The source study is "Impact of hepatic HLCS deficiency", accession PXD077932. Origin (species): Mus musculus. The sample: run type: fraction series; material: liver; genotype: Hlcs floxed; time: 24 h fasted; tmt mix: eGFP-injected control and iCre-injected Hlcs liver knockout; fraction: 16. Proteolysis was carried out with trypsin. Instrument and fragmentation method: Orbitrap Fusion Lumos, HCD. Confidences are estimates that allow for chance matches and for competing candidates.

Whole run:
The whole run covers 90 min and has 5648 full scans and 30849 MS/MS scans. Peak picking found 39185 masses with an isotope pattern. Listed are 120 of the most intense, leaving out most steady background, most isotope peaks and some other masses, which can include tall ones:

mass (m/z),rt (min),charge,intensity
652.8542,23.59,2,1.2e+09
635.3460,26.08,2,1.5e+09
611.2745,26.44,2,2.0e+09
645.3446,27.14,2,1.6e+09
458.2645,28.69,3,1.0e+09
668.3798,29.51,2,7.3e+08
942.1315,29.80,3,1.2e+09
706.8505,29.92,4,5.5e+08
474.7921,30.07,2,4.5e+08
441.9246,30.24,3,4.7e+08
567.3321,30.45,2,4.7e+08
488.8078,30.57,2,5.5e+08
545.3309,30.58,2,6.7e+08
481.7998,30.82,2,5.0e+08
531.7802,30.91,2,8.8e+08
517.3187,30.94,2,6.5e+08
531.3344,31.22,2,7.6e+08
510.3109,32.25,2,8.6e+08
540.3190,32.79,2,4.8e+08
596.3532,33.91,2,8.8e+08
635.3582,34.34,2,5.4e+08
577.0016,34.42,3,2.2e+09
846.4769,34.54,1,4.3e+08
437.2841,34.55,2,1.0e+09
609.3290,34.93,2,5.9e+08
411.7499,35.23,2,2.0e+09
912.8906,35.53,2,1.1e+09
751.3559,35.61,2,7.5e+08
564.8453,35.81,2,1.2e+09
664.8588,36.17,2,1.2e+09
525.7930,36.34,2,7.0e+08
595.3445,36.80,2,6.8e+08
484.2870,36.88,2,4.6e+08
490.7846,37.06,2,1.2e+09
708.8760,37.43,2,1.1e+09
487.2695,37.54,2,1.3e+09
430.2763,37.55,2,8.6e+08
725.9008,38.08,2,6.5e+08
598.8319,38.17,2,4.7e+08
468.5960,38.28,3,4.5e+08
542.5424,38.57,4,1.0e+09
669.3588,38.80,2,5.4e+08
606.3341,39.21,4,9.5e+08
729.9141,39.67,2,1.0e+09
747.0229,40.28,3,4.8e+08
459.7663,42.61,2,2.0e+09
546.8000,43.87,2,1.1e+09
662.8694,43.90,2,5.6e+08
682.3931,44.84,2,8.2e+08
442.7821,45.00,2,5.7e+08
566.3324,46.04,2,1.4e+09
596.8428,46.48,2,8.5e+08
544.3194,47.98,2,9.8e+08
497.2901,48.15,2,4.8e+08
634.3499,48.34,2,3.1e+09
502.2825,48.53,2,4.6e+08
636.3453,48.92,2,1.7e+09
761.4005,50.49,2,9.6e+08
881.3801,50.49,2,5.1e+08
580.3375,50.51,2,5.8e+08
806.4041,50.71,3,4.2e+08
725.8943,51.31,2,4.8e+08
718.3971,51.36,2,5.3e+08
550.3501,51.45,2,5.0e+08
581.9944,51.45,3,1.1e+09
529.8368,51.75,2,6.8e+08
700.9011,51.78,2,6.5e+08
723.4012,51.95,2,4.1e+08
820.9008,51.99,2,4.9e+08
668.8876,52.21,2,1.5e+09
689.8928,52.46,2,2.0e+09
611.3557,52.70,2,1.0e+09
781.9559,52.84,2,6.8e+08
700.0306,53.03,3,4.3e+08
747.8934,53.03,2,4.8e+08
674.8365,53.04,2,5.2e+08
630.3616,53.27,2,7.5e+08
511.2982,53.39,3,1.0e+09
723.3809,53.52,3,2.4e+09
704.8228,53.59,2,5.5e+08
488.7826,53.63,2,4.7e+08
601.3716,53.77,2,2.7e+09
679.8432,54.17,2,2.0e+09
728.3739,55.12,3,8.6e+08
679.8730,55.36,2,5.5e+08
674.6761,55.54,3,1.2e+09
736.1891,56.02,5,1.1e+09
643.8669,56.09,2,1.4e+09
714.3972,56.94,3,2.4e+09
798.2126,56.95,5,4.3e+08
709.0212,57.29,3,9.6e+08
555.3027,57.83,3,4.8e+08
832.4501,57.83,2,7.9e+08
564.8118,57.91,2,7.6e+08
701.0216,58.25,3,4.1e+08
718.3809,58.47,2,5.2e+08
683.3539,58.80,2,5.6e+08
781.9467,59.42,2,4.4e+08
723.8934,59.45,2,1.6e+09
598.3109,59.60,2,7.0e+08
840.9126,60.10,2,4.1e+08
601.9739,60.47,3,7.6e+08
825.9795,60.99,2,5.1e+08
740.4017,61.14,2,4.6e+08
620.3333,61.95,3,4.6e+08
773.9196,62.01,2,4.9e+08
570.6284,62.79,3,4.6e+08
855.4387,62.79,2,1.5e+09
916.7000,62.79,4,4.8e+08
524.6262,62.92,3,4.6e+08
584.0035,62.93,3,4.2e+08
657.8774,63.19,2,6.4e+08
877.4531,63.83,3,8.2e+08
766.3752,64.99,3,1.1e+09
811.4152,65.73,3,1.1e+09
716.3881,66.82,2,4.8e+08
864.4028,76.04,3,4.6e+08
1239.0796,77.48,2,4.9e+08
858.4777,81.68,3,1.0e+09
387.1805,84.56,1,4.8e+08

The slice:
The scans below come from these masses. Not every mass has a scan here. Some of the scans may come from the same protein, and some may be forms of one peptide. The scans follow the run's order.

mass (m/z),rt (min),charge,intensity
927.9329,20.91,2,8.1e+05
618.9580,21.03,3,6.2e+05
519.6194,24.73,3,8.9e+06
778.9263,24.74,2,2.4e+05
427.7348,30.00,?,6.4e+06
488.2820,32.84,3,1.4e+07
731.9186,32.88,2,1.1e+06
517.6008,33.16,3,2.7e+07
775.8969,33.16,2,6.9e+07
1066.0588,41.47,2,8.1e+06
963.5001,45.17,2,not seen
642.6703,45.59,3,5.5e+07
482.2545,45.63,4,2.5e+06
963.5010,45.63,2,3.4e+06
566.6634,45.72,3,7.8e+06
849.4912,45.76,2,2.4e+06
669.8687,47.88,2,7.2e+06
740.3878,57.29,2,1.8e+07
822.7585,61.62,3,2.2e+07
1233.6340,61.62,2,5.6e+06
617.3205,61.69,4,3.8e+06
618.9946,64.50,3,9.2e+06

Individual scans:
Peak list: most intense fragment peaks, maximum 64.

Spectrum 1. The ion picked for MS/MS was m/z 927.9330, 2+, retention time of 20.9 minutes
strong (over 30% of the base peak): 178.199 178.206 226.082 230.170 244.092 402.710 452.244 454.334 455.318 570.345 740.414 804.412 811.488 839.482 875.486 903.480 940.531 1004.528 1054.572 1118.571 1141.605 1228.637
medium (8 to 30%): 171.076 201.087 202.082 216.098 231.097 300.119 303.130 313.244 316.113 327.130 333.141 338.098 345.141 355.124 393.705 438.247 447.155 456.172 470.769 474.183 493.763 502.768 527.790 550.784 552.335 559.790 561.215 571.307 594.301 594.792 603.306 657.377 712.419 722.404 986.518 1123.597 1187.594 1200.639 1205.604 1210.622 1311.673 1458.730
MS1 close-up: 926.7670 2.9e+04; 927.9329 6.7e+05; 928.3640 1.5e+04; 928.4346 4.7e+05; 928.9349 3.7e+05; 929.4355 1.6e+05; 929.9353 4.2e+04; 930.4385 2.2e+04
What each peak is:
- y3, 333.141
- b2, 455.318
- b3, 570.345
- b4, 657.377
- b5, 804.412
- b6, 903.480
- b7, 1004.528
- b7++, 502.768
- b8, 1118.571
- b8++, 559.790
- b9, 1205.604
- b9++, 603.306
- y2-H2O, 201.087
- y3-NH3, 316.113
- b3-H2O, 552.335
- b5-CH4SO, 740.414
- b6-CH4SO, 839.482
- b7-CH4SO, 940.531
- b7-H2O, 986.518
- b7-H2O++, 493.763
- b8-CH4SO, 1054.572
- b8-H2O++, 550.784
- b9-CH4SO, 1141.605
- b9-H2O, 1187.594
- b9-H2O++, 594.301
- b9-NH3++, 594.792
- b10-CH4SO, 1228.637
- b12-CH4SO, 1458.730
- a6, 875.486
- internal PDS, 300.119
- internal TNS, 303.130
- internal TEN-H2O, 327.130
- internal TEN, 345.141
- internal PDSM(ox), 447.155
- internal TENE, 474.183
- intact tag, 230.170
Best match: K(tmt)PDSM(ox)VTNSSTENEA (0.95)
Source protein: Cytoplasmic dynein 1 light intermediate chain 2 (Dync1li2, Q6PDL0)

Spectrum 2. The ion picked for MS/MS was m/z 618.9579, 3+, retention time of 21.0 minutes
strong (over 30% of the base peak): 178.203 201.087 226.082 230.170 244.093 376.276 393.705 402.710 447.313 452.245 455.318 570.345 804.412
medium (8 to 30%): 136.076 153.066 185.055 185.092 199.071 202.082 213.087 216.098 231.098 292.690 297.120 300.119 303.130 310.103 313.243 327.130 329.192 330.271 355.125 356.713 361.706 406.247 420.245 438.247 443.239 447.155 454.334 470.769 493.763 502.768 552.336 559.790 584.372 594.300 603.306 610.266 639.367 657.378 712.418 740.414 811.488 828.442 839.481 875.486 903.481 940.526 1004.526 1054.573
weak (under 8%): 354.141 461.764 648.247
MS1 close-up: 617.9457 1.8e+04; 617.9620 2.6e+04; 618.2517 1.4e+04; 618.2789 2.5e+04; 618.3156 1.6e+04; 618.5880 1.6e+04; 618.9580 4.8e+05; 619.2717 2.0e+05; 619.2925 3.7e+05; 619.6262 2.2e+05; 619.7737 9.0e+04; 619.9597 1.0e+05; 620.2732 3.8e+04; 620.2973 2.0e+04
The same neutral mass as scan 1, at another charge and at about the same time. The peaks in common include scan 1's b3, b4, b5, b6, b7, b7++, b8++ and b9++.
What each peak is:
- b2, 455.318
- b3, 570.345
- b4, 657.378
- b4++, 329.192
- b5, 804.412
- b5++, 402.710
- b6, 903.481
- b6++, 452.245
- b7, 1004.526
- b7++, 502.768
- b8++, 559.790
- b9++, 603.306
- y2-H2O, 201.087
- b3-H2O, 552.336
- b4-H2O, 639.367
- b5-CH4SO, 740.414
- b5-H2O++, 393.705
- b6-CH4SO, 839.481
- b6-H2O++, 443.239
- b7-CH4SO, 940.526
- b7-H2O++, 493.763
- b8-CH4SO, 1054.573
- b9-H2O++, 594.300
- a1, 330.271
- a6, 875.486
- internal PD-CO, 185.092
- internal NS, 202.082
- internal PD, 213.087
- internal TN, 216.098
- internal EN-H2O, 226.082
- internal TE, 231.098
- internal EN, 244.093
- internal PDS, 300.119
- internal TNS, 303.130
- internal PDSM(ox), 447.155
- intact tag, 230.170
Best match: K(tmt)PDSM(ox)VTNSSTENEA (0.85)
Source protein: Cytoplasmic dynein 1 light intermediate chain 2 (Dync1li2, Q6PDL0)

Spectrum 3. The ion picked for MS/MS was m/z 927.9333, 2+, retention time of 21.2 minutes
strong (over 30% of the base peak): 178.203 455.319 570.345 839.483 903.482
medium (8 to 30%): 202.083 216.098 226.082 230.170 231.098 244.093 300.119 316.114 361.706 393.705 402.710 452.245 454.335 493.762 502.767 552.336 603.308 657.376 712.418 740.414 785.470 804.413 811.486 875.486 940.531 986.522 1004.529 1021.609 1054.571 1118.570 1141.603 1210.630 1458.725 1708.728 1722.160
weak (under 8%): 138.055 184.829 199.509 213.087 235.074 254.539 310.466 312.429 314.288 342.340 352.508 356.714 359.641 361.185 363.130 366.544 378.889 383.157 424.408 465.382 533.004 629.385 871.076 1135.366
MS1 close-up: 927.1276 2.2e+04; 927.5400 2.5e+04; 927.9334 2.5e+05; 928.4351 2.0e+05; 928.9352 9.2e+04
The same neutral mass as scan 2, at another charge and at about the same time. Recurring here: that scan's b2, b3, b4, b5, b6, b7, b7++ and b9++.
What each peak is:
- b2, 455.319
- b3, 570.345
- b4, 657.376
- b5, 804.413
- b6, 903.482
- b7, 1004.529
- b7++, 502.767
- b8, 1118.570
- b9++, 603.308
- y3-NH3, 316.114
- b3-H2O, 552.336
- b5-CH4SO, 740.414
- b6-CH4SO, 839.483
- b7-CH4SO, 940.531
- b7-H2O, 986.522
- b7-H2O++, 493.762
- b8-CH4SO, 1054.571
- b9-CH4SO, 1141.603
- b12-CH4SO, 1458.725
- a4, 629.385
- a6, 875.486
- internal PDS, 300.119
- intact tag, 230.170
Best match: K(tmt)PDSM(ox)VTNSSTENEA (0.85)
Source protein: Cytoplasmic dynein 1 light intermediate chain 2 (Dync1li2, Q6PDL0)

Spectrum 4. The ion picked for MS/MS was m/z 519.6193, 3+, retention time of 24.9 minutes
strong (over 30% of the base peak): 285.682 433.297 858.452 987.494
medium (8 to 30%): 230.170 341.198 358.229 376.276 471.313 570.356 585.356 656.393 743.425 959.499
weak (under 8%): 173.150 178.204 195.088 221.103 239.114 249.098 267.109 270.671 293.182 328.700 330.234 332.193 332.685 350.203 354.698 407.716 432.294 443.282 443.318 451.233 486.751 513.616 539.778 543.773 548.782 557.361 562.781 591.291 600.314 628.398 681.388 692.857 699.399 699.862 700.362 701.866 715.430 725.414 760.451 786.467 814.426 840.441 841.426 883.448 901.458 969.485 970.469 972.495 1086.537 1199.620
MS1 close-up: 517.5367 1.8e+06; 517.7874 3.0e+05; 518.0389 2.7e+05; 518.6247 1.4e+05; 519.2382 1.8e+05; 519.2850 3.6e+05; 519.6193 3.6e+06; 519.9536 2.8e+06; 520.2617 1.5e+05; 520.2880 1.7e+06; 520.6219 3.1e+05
What each peak is:
- y1, 376.276
- y2, 433.297
- y3, 570.356
- y3++, 285.682
- y4, 699.399
- y4++, 350.203
- y5, 814.426
- y5++, 407.716
- y6, 901.458
- y6++, 451.233
- y7, 972.495
- y7++, 486.751
- y8, 1086.537
- y8++, 543.773
- y9, 1199.620
- y9++, 600.314
- b1, 358.229
- b2, 471.313
- b3, 585.356
- b4, 656.393
- b5, 743.425
- b6, 858.452
- b7, 987.494
- b8++, 562.781
- b9++, 591.291
- y4-H2O, 681.388
- y4-H2O++, 341.198
- y6-H2O, 883.448
- b5-H2O, 725.414
- b6-H2O, 840.441
- b6-NH3, 841.426
- b7-H2O, 969.485
- b7-NH3, 970.469
- a1, 330.234
- a2, 443.318
- a3, 557.361
- a4, 628.398
- a5, 715.430
- a7, 959.499
- precursor-H2O+++, 513.616
- internal HG, 195.088
- internal EH-CO, 239.114
- internal EH-H2O, 249.098
- internal EH, 267.109
- intact tag, 230.170
Best match: (tmt)-QLNASDEHGK(tmt) (0.99)
Source protein: Molybdenum cofactor sulfurase (Mocos, Q14CH1)

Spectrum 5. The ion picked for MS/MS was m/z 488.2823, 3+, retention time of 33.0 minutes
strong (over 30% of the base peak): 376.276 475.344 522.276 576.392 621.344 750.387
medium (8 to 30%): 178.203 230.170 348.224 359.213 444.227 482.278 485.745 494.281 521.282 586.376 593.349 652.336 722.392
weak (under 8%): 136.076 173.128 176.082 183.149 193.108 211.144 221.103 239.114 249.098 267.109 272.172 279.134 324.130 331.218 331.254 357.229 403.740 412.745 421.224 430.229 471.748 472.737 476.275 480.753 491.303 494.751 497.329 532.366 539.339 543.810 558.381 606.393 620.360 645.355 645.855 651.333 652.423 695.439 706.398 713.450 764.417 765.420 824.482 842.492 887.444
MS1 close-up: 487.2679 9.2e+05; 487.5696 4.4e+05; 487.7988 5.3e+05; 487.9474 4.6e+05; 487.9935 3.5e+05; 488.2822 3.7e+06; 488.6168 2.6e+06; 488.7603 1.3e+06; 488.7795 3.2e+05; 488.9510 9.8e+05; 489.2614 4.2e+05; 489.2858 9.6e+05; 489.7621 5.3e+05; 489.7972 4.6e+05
What each peak is:
- y1, 376.276
- y2, 475.344
- y3, 576.392
- y4, 713.450
- y4++, 357.229
- y5, 842.492
- b1, 359.213
- b2, 522.276
- b3, 621.344
- b4, 750.387
- b5, 887.444
- b5++, 444.227
- b6++, 494.751
- y3-H2O, 558.381
- y4-H2O, 695.439
- y4-H2O++, 348.224
- y5-H2O, 824.482
- y5-H2O++, 412.745
- y7-H2O++, 543.810
- b6-H2O++, 485.745
- a1, 331.218
- a2, 494.281
- a3, 593.349
- a4, 722.392
- precursor-H2O+++, 482.278
- internal HT-H2O, 221.103
- internal HT, 239.114
- internal EH-H2O, 249.098
- internal EH, 267.109
- immonium Y, 136.076
- intact tag, 230.170
Best match: (tmt)-EYVEHTVK(tmt) (0.99)
Source protein: DnaJ homolog subfamily C member 8 (Dnajc8, Q6NZB0)

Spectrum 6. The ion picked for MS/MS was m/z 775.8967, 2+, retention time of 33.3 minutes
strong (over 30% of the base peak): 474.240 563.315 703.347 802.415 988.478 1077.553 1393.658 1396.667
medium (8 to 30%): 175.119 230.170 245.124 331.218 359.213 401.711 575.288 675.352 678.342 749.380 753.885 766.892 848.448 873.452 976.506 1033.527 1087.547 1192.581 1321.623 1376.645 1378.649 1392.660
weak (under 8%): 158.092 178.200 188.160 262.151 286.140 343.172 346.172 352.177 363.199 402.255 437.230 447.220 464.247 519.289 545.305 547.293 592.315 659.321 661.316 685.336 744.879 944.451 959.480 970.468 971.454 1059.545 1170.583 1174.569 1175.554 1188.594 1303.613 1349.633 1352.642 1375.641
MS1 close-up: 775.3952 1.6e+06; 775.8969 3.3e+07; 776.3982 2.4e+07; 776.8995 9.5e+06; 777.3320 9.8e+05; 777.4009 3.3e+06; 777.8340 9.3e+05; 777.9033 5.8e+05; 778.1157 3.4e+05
What each peak is:
- y1, 175.119
- y2, 262.151
- y3, 363.199
- y4, 464.247
- y5, 563.315
- y6, 678.342
- y7, 749.380
- y8, 848.448
- y9, 976.506
- y10, 1077.553
- y11, 1192.581
- b1, 359.213
- b2, 474.240
- b3, 575.288
- b4, 703.347
- b5, 802.415
- b6, 873.452
- b7, 988.478
- b8, 1087.547
- b9, 1188.594
- y1-NH3, 158.092
- y2-NH3, 245.124
- y3-NH3, 346.172
- y4-NH3, 447.220
- y5-H2O, 545.305
- y6-NH3, 661.316
- y9-NH3, 959.480
- y10-H2O, 1059.545
- y11-H2O, 1174.569
- y11-NH3, 1175.554
- b4-H2O, 685.336
- b7-H2O, 970.468
- b7-NH3, 971.454
- b9-H2O, 1170.583
- a1, 331.218
- a3, 547.293
- a4, 675.352
- precursor-H2O++, 766.892
- internal VAD, 286.140
- intact tag, 230.170
Best match: (tmt)-EDTQVADVTTSR (0.99)
Source protein: Fatty acid synthase (Fasn, P19096)

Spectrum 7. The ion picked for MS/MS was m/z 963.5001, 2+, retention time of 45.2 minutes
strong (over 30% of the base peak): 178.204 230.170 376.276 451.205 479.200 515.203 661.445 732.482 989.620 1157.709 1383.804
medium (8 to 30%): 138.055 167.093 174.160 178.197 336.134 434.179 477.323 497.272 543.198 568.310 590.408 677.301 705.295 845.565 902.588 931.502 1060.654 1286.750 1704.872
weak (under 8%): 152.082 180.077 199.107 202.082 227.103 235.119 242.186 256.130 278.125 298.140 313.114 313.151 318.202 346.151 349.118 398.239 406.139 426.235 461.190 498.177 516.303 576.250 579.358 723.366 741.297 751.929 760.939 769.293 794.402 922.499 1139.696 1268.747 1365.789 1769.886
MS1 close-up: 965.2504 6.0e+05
What each peak is:
- y1, 376.276
- y2, 477.323
- y3, 590.408
- y4, 661.445
- y5, 732.482
- y6, 845.565
- y7, 902.588
- y8, 989.620
- y9, 1060.654
- y10, 1157.709
- y10++, 579.358
- y11, 1286.750
- y12, 1383.804
- y13++, 760.939
- b2, 202.082
- b3, 349.118
- b4, 406.139
- b5, 543.198
- b7, 769.293
- y10-H2O, 1139.696
- y11-H2O, 1268.747
- y12-H2O, 1365.789
- y13-H2O++, 751.929
- b5-CH4SO, 479.200
- b6-CH4SO, 576.250
- b7-CH4SO, 705.295
- a5, 515.203
- a7, 741.297
- precursor-CH4SO++, 931.502
- internal PE-CO, 199.107
- internal PE, 227.103
- internal HP, 235.119
- internal PAS, 256.130
- internal EPA, 298.140
- internal PASG, 313.151
- internal PASGL, 426.235
- internal PASGLA, 497.272
- intact tag, 230.170
Best match: SNM(ox)GHPEPASGLAALTK(tmt) (0.99)
Source protein: Fatty acid synthase (Fasn, P19096)

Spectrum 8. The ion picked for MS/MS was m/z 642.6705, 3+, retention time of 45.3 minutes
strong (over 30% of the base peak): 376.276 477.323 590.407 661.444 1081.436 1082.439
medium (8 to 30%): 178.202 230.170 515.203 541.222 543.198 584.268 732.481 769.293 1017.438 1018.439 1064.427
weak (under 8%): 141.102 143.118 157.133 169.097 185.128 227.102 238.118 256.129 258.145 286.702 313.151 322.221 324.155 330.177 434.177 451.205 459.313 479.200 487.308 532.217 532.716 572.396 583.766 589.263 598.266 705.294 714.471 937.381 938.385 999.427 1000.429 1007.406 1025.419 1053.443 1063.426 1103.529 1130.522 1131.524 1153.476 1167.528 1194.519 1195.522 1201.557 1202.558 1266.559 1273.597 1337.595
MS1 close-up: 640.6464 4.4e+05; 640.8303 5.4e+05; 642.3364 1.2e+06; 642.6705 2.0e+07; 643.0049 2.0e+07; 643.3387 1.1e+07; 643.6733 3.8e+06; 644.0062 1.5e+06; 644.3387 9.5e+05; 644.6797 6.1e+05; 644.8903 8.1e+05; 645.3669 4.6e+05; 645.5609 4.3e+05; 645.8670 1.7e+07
The same neutral mass as scan 7, in a different charge state and at about the same time. Shared peaks include scan 7's b5, b7, y1, y2, y3, y4 and y5.
What each peak is:
- y1, 376.276
- y2, 477.323
- y3, 590.407
- y4, 661.444
- y5, 732.481
- b5, 543.198
- b7, 769.293
- b9, 937.381
- b11, 1081.436
- b11++, 541.222
- b12, 1194.519
- y2-H2O, 459.313
- y3-H2O, 572.396
- y3-H2O++, 286.702
- y4-H2O++, 322.221
- y5-H2O, 714.471
- b5-CH4SO, 479.200
- b7-CH4SO, 705.294
- b11-CH4SO, 1017.438
- b11-H2O, 1063.426
- b11-H2O++, 532.217
- b12-CH4SO, 1130.522
- b13-CH4SO, 1201.557
- a5, 515.203
- a11, 1053.443
- internal PA-CO, 141.102
- internal LA-CO, 157.133
- internal PA, 169.097
- internal LA, 185.128
- internal PE, 227.102
- internal PAS-H2O, 238.118
- internal PAS, 256.129
- internal SGL, 258.145
- internal PASG, 313.151
- internal PEP, 324.155
- intact tag, 230.170
- b11-CH4SO iso1, 1018.439
- b11 iso1, 1082.439
- b12 iso1, 1195.522
- b13-CH4SO iso1, 1202.558
Best match: SNM(ox)GHPEPASGLAALTK(tmt) (0.95)
Source protein: Fatty acid synthase (Fasn, P19096)

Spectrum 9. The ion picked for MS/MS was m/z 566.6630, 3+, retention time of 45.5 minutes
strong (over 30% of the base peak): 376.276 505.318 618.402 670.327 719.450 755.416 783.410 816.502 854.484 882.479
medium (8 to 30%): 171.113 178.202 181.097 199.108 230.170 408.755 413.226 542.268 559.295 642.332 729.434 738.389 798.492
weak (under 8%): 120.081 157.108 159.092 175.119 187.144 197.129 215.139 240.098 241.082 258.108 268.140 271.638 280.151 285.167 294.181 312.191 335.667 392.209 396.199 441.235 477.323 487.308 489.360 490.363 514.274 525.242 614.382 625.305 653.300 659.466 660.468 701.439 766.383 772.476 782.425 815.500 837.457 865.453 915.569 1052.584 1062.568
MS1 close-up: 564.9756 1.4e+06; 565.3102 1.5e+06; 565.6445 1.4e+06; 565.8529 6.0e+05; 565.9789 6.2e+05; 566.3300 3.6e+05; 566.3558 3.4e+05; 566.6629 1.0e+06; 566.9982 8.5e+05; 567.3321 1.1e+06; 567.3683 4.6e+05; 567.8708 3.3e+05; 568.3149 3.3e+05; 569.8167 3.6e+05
What each peak is:
- y1, 376.276
- y2, 505.318
- y3, 618.402
- y4, 719.450
- y5, 816.502
- y5++, 408.755
- y6, 915.569
- b2, 285.167
- b3, 413.226
- b4, 542.268
- b4++, 271.638
- b5, 670.327
- b5++, 335.667
- b6, 783.410
- b6++, 392.209
- b7, 882.479
- y2-H2O, 487.308
- y4-H2O, 701.439
- y5-H2O, 798.492
- b2-NH3, 268.140
- b3-NH3, 396.199
- b4-NH3, 525.242
- b5-NH3, 653.300
- b6-NH3, 766.383
- b7-NH3, 865.453
- b9-H2O, 1062.568
- a4, 514.274
- a5, 642.332
- a6, 755.416
- a7, 854.484
- internal PT-CO, 171.113
- internal PT-H2O, 181.097
- internal TL-CO, 187.144
- internal VP, 197.129
- internal PT, 199.108
- internal TL, 215.139
- internal QE-H2O, 240.098
- internal QE, 258.108
- internal PTL-H2O, 294.181
- internal PTL, 312.191
- internal PTLE, 441.235
- intact tag, 230.170
Best match: RQQEQLVPTLEK(tmt) (0.99)
Source protein: Fatty acid synthase (Fasn, P19096)

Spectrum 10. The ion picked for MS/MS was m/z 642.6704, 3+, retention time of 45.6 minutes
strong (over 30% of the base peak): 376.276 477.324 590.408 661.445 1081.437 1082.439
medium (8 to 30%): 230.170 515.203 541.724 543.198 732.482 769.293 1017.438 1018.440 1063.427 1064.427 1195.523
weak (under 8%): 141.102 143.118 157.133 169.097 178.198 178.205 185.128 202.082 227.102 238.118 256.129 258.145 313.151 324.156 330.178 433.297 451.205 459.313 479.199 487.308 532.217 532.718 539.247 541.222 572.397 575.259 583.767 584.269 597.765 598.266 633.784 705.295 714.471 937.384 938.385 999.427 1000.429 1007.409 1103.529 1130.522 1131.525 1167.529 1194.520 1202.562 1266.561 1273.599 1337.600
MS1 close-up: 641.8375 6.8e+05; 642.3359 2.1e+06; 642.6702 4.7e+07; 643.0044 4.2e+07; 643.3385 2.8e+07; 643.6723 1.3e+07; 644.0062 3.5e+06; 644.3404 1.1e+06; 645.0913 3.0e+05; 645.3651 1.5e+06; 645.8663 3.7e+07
Same precursor as scan 8 and at about the same time. Shared peaks include scan 8's b11, b11++, b12, y1, y2, y3, y4 and y5.
What each peak is:
- y1, 376.276
- y2, 477.324
- y3, 590.408
- y4, 661.445
- y5, 732.482
- b2, 202.082
- b5, 543.198
- b7, 769.293
- b9, 937.384
- b11, 1081.437
- b11++, 541.222
- b12, 1194.520
- b12++, 597.765
- y2-H2O, 459.313
- y3-H2O, 572.397
- y5-H2O, 714.471
- b5-CH4SO, 479.199
- b7-CH4SO, 705.295
- b11-CH4SO, 1017.438
- b11-H2O, 1063.427
- b11-H2O++, 532.217
- b12-CH4SO, 1130.522
- a5, 515.203
- internal PA-CO, 141.102
- internal LA-CO, 157.133
- internal PA, 169.097
- internal LA, 185.128
- internal PE, 227.102
- internal PAS-H2O, 238.118
- internal PAS, 256.129
- internal SGL, 258.145
- internal PASG, 313.151
- internal PEP, 324.156
- internal PEPASG, 539.247
- intact tag, 230.170
- b11-H2O++ iso1, 532.718
- b9 iso1, 938.385
- b11-CH4SO iso1, 1018.440
- b11-H2O iso1, 1064.427
- b11 iso1, 1082.439
Best match: SNM(ox)GHPEPASGLAALTK(tmt) (0.95)
Source protein: Fatty acid synthase (Fasn, P19096)

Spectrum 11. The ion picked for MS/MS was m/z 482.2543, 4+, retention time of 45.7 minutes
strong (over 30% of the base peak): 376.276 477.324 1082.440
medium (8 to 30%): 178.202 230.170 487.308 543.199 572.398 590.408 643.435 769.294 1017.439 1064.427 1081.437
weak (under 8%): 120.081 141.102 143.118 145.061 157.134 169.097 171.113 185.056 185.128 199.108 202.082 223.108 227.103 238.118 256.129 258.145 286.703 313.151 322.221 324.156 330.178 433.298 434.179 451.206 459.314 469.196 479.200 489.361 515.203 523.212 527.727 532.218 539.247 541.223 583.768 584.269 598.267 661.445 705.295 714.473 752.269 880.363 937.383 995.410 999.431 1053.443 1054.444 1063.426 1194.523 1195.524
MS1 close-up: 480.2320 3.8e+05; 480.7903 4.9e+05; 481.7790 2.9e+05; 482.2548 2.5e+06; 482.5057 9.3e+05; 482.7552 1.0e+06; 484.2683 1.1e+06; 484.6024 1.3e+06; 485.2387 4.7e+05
Same neutral mass as scan 10, at another charge and at about the same time. Shared peaks include scan 10's b9, b11, b11++, b12, y1, y2, y3 and y4.
What each peak is:
- y1, 376.276
- y2, 477.324
- y3, 590.408
- y4, 661.445
- b2, 202.082
- b5, 543.199
- b7, 769.294
- b9, 937.383
- b9++, 469.196
- b11, 1081.437
- b11++, 541.223
- b12, 1194.523
- y2-H2O, 459.314
- y3-H2O, 572.398
- y3-H2O++, 286.703
- y4-H2O, 643.435
- y4-H2O++, 322.221
- y5-H2O, 714.473
- b2-NH3, 185.056
- b5-CH4SO, 479.200
- b7-CH4SO, 705.295
- b7-NH3, 752.269
- b11-CH4SO, 1017.439
- b11-H2O, 1063.426
- b11-H2O++, 532.218
- a5, 515.203
- a11, 1053.443
- internal PA-CO, 141.102
- internal GL-CO, 143.118
- internal SG, 145.061
- internal LA-CO, 157.134
- internal PA, 169.097
- internal GL, 171.113
- internal LA, 185.128
- internal PE-CO, 199.108
- internal PE, 227.103
- internal PAS-H2O, 238.118
- internal PAS, 256.129
- internal SGL, 258.145
- internal PASG, 313.151
- internal PEP, 324.156
- internal PEPASG, 539.247
- intact tag, 230.170
- a11 iso1, 1054.444
- b11-H2O iso1, 1064.427
- b11 iso1, 1082.440
Best match: SNM(ox)GHPEPASGLAALTK(tmt) (0.95)
Source protein: Fatty acid synthase (Fasn, P19096)

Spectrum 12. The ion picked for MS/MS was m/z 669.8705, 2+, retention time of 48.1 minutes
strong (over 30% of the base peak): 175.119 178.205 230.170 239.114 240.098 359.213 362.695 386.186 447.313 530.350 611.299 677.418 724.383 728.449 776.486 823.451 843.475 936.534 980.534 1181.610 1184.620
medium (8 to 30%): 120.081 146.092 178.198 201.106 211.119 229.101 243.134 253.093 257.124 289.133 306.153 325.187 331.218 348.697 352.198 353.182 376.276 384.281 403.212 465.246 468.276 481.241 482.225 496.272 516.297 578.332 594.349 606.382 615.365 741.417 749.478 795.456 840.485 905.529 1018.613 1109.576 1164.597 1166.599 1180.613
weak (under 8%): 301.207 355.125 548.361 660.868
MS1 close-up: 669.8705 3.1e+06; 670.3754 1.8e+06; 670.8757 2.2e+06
What each peak is:
- y1, 175.119
- y3, 403.212
- y4, 516.297
- y5, 615.365
- y6, 728.449
- y7, 843.475
- y8, 980.534
- b1, 359.213
- b2, 496.272
- b3, 611.299
- b4, 724.383
- b4++, 362.695
- b5, 823.451
- b6, 936.534
- y2-NH3, 289.133
- y3-NH3, 386.186
- a1, 331.218
- a2, 468.276
- a5, 795.456
- precursor-H2O++, 660.868
- internal PM-CO, 201.106
- internal PM, 229.101
- internal HD, 253.093
- internal HDLV, 465.246
- intact tag, 230.170
Best match: (tmt)-EHDLVLPMR (0.99)
Source protein: Fatty acid synthase (Fasn, P19096)

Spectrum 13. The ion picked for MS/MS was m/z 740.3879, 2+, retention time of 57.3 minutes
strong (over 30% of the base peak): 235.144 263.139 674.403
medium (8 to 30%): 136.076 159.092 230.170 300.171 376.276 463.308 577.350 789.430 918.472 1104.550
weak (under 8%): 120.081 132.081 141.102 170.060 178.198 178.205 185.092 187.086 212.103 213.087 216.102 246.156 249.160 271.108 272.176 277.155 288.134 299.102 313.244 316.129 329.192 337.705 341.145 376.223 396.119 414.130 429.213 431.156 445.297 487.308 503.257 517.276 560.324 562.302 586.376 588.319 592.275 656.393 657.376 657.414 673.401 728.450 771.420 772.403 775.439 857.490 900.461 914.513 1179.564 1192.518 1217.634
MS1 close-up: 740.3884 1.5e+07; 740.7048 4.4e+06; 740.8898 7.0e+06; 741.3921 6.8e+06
What each peak is:
- y1, 376.276
- y2, 463.308
- y3, 577.350
- y4, 674.403
- y5, 789.430
- y6, 918.472
- y7, 1104.550
- y8, 1217.634
- b2, 263.139
- b3, 376.223
- b4, 562.302
- y2-H2O, 445.297
- y3-NH3, 560.324
- y4-H2O, 656.393
- y4-NH3, 657.376
- y5-H2O, 771.420
- y5-NH3, 772.403
- y6-H2O, 900.461
- a2, 235.144
- internal DP-CO, 185.092
- internal PN, 212.103
- internal DP, 213.087
- internal YL-CO, 249.160
- internal LW-CO, 272.176
- internal YL, 277.155
- internal WE-CO, 288.134
- internal LW, 300.171
- internal WE, 316.129
- internal LWE, 429.213
- internal WED, 431.156
- internal YLWE, 592.275
- immonium Y, 136.076
- immonium W, 159.092
- intact tag, 230.170
Best match: VYLWEDPNSK(tmt) (0.99)
Source protein: Fatty acid synthase (Fasn, P19096)

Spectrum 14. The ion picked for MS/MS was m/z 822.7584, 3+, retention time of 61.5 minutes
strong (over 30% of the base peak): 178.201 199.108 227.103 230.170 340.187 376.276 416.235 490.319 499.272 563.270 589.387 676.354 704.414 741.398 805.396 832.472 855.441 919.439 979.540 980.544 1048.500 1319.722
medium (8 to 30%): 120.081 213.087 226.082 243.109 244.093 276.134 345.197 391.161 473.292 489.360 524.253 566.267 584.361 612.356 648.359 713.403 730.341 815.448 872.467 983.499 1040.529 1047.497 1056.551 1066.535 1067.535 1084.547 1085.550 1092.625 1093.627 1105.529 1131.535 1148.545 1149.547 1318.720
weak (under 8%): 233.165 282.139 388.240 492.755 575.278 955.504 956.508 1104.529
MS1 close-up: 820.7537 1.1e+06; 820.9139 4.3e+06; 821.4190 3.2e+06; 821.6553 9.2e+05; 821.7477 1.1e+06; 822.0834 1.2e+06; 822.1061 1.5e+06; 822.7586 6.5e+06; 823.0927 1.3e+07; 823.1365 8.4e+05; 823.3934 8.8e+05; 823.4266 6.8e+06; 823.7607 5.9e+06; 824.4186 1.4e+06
What each peak is:
- y1, 376.276
- y2, 490.319
- y3, 589.387
- y4, 704.414
- y5, 832.472
- y6, 979.540
- y7, 1092.625
- y9, 1318.720
- b1, 345.197
- b2, 416.235
- b3, 563.270
- b4, 676.354
- b5, 805.396
- b6, 919.439
- b7, 1047.497
- b8, 1148.545
- y2-NH3, 473.292
- y5-NH3, 815.448
- b3-CH4SO, 499.272
- b4-CH4SO, 612.356
- b5-CH4SO, 741.398
- b6-CH4SO, 855.441
- b7-CH4SO, 983.499
- b8-CH4SO, 1084.547
- a2, 388.240
- a4, 648.359
- internal TP, 199.108
- internal EN-H2O, 226.082
- internal PE, 227.103
- internal NQ, 243.109
- internal EN, 244.093
- internal FQ, 276.134
- internal PEL, 340.187
- internal FQD, 391.161
- internal PELFQD, 730.341
- immonium F, 120.081
- intact tag, 230.170
- y6 iso1, 980.544
- b7 iso1, 1048.500
- b8-CH4SO iso1, 1085.550
- y7 iso1, 1093.627
- b8 iso1, 1149.547
- y9 iso1, 1319.722
Best match: (tmt)-DAM(ox)LENQTPELFQDVNK(tmt) (0.99)
Source protein: Fatty acid synthase (Fasn, P19096)

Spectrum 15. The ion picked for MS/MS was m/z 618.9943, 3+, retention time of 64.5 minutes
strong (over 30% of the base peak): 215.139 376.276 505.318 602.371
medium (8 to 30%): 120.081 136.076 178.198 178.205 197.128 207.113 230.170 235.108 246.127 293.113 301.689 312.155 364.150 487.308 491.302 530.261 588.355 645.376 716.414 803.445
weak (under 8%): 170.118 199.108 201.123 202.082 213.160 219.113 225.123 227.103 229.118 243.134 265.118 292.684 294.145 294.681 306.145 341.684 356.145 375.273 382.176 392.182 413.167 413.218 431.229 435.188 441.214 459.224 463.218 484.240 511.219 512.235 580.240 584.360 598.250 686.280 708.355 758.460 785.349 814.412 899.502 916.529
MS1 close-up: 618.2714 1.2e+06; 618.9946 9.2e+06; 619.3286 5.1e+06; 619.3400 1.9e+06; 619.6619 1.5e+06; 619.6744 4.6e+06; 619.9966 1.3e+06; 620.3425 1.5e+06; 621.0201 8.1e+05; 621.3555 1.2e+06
What each peak is:
- y1, 376.276
- y2, 505.318
- y3, 602.371
- y3++, 301.689
- y4, 716.414
- y5, 803.445
- y6, 916.529
- b2, 243.134
- y2-H2O, 487.308
- y3-H2O, 584.360
- y3-H2O++, 292.684
- y6-NH3, 899.502
- b2-H2O, 225.123
- b3-H2O, 312.155
- b4-H2O, 459.224
- b5-H2O, 530.261
- a2, 215.139
- internal PE-CO, 199.108
- internal IS, 201.123
- internal SN, 202.082
- internal SF-CO, 207.113
- internal VL, 213.160
- internal FA, 219.113
- internal PE, 227.103
- internal EV, 229.118
- internal SF, 235.108
- internal YE-CO, 265.118
- internal YE, 293.113
- internal SFA, 306.145
- internal AYE, 364.150
- internal FAY, 382.176
- internal YEV, 392.182
- internal AYEV, 463.218
- internal FAYE, 511.219
- immonium F, 120.081
- immonium Y, 136.076
- intact tag, 230.170
Best match: EISFAYEVLSNPEK(tmt) (0.99)
Source protein: DnaJ homolog subfamily A member 2 (Dnaja2, Q9QYJ0)

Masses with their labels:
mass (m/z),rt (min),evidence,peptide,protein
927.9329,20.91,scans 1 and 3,K(tmt)PDSM(ox)VTNSSTENEA,Dync1li2
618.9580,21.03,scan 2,K(tmt)PDSM(ox)VTNSSTENEA,Dync1li2
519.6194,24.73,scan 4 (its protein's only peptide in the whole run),(tmt)-QLNASDEHGK(tmt),Mocos (rests on one peptide)
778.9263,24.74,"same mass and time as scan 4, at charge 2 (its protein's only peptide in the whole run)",(tmt)-QLNASDEHGK(tmt),Mocos (rests on one peptide)
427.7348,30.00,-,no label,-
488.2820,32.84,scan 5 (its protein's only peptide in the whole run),(tmt)-EYVEHTVK(tmt),Dnajc8 (rests on one peptide)
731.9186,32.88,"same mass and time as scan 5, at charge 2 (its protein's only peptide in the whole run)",(tmt)-EYVEHTVK(tmt),Dnajc8 (rests on one peptide)
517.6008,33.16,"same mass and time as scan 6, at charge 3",(tmt)-EDTQVADVTTSR,Fasn
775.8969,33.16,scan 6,(tmt)-EDTQVADVTTSR,Fasn
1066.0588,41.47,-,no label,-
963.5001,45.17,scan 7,SNM(ox)GHPEPASGLAALTK(tmt),Fasn
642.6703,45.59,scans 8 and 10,SNM(ox)GHPEPASGLAALTK(tmt),Fasn
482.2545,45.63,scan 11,SNM(ox)GHPEPASGLAALTK(tmt),Fasn
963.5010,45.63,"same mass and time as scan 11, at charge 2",SNM(ox)GHPEPASGLAALTK(tmt),Fasn
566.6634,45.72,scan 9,RQQEQLVPTLEK(tmt),Fasn
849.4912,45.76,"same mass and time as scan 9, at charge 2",RQQEQLVPTLEK(tmt),Fasn
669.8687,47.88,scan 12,(tmt)-EHDLVLPMR,Fasn
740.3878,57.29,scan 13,VYLWEDPNSK(tmt),Fasn
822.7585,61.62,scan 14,(tmt)-DAM(ox)LENQTPELFQDVNK(tmt),Fasn
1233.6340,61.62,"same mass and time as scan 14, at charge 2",(tmt)-DAM(ox)LENQTPELFQDVNK(tmt),Fasn
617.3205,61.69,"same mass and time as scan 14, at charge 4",(tmt)-DAM(ox)LENQTPELFQDVNK(tmt),Fasn
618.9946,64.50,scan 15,EISFAYEVLSNPEK(tmt),Dnaja2

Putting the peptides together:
- Scans 6, 7, 8, 9, 10, 11, 12, 13 and 14: 6 peptides of Fatty acid synthase (Fasn, P19096). These scans cover residues 327-343, 958-967, 1072-1083, 1106-1117, 1970-1986 and 2163-2171 of its 2504 residues.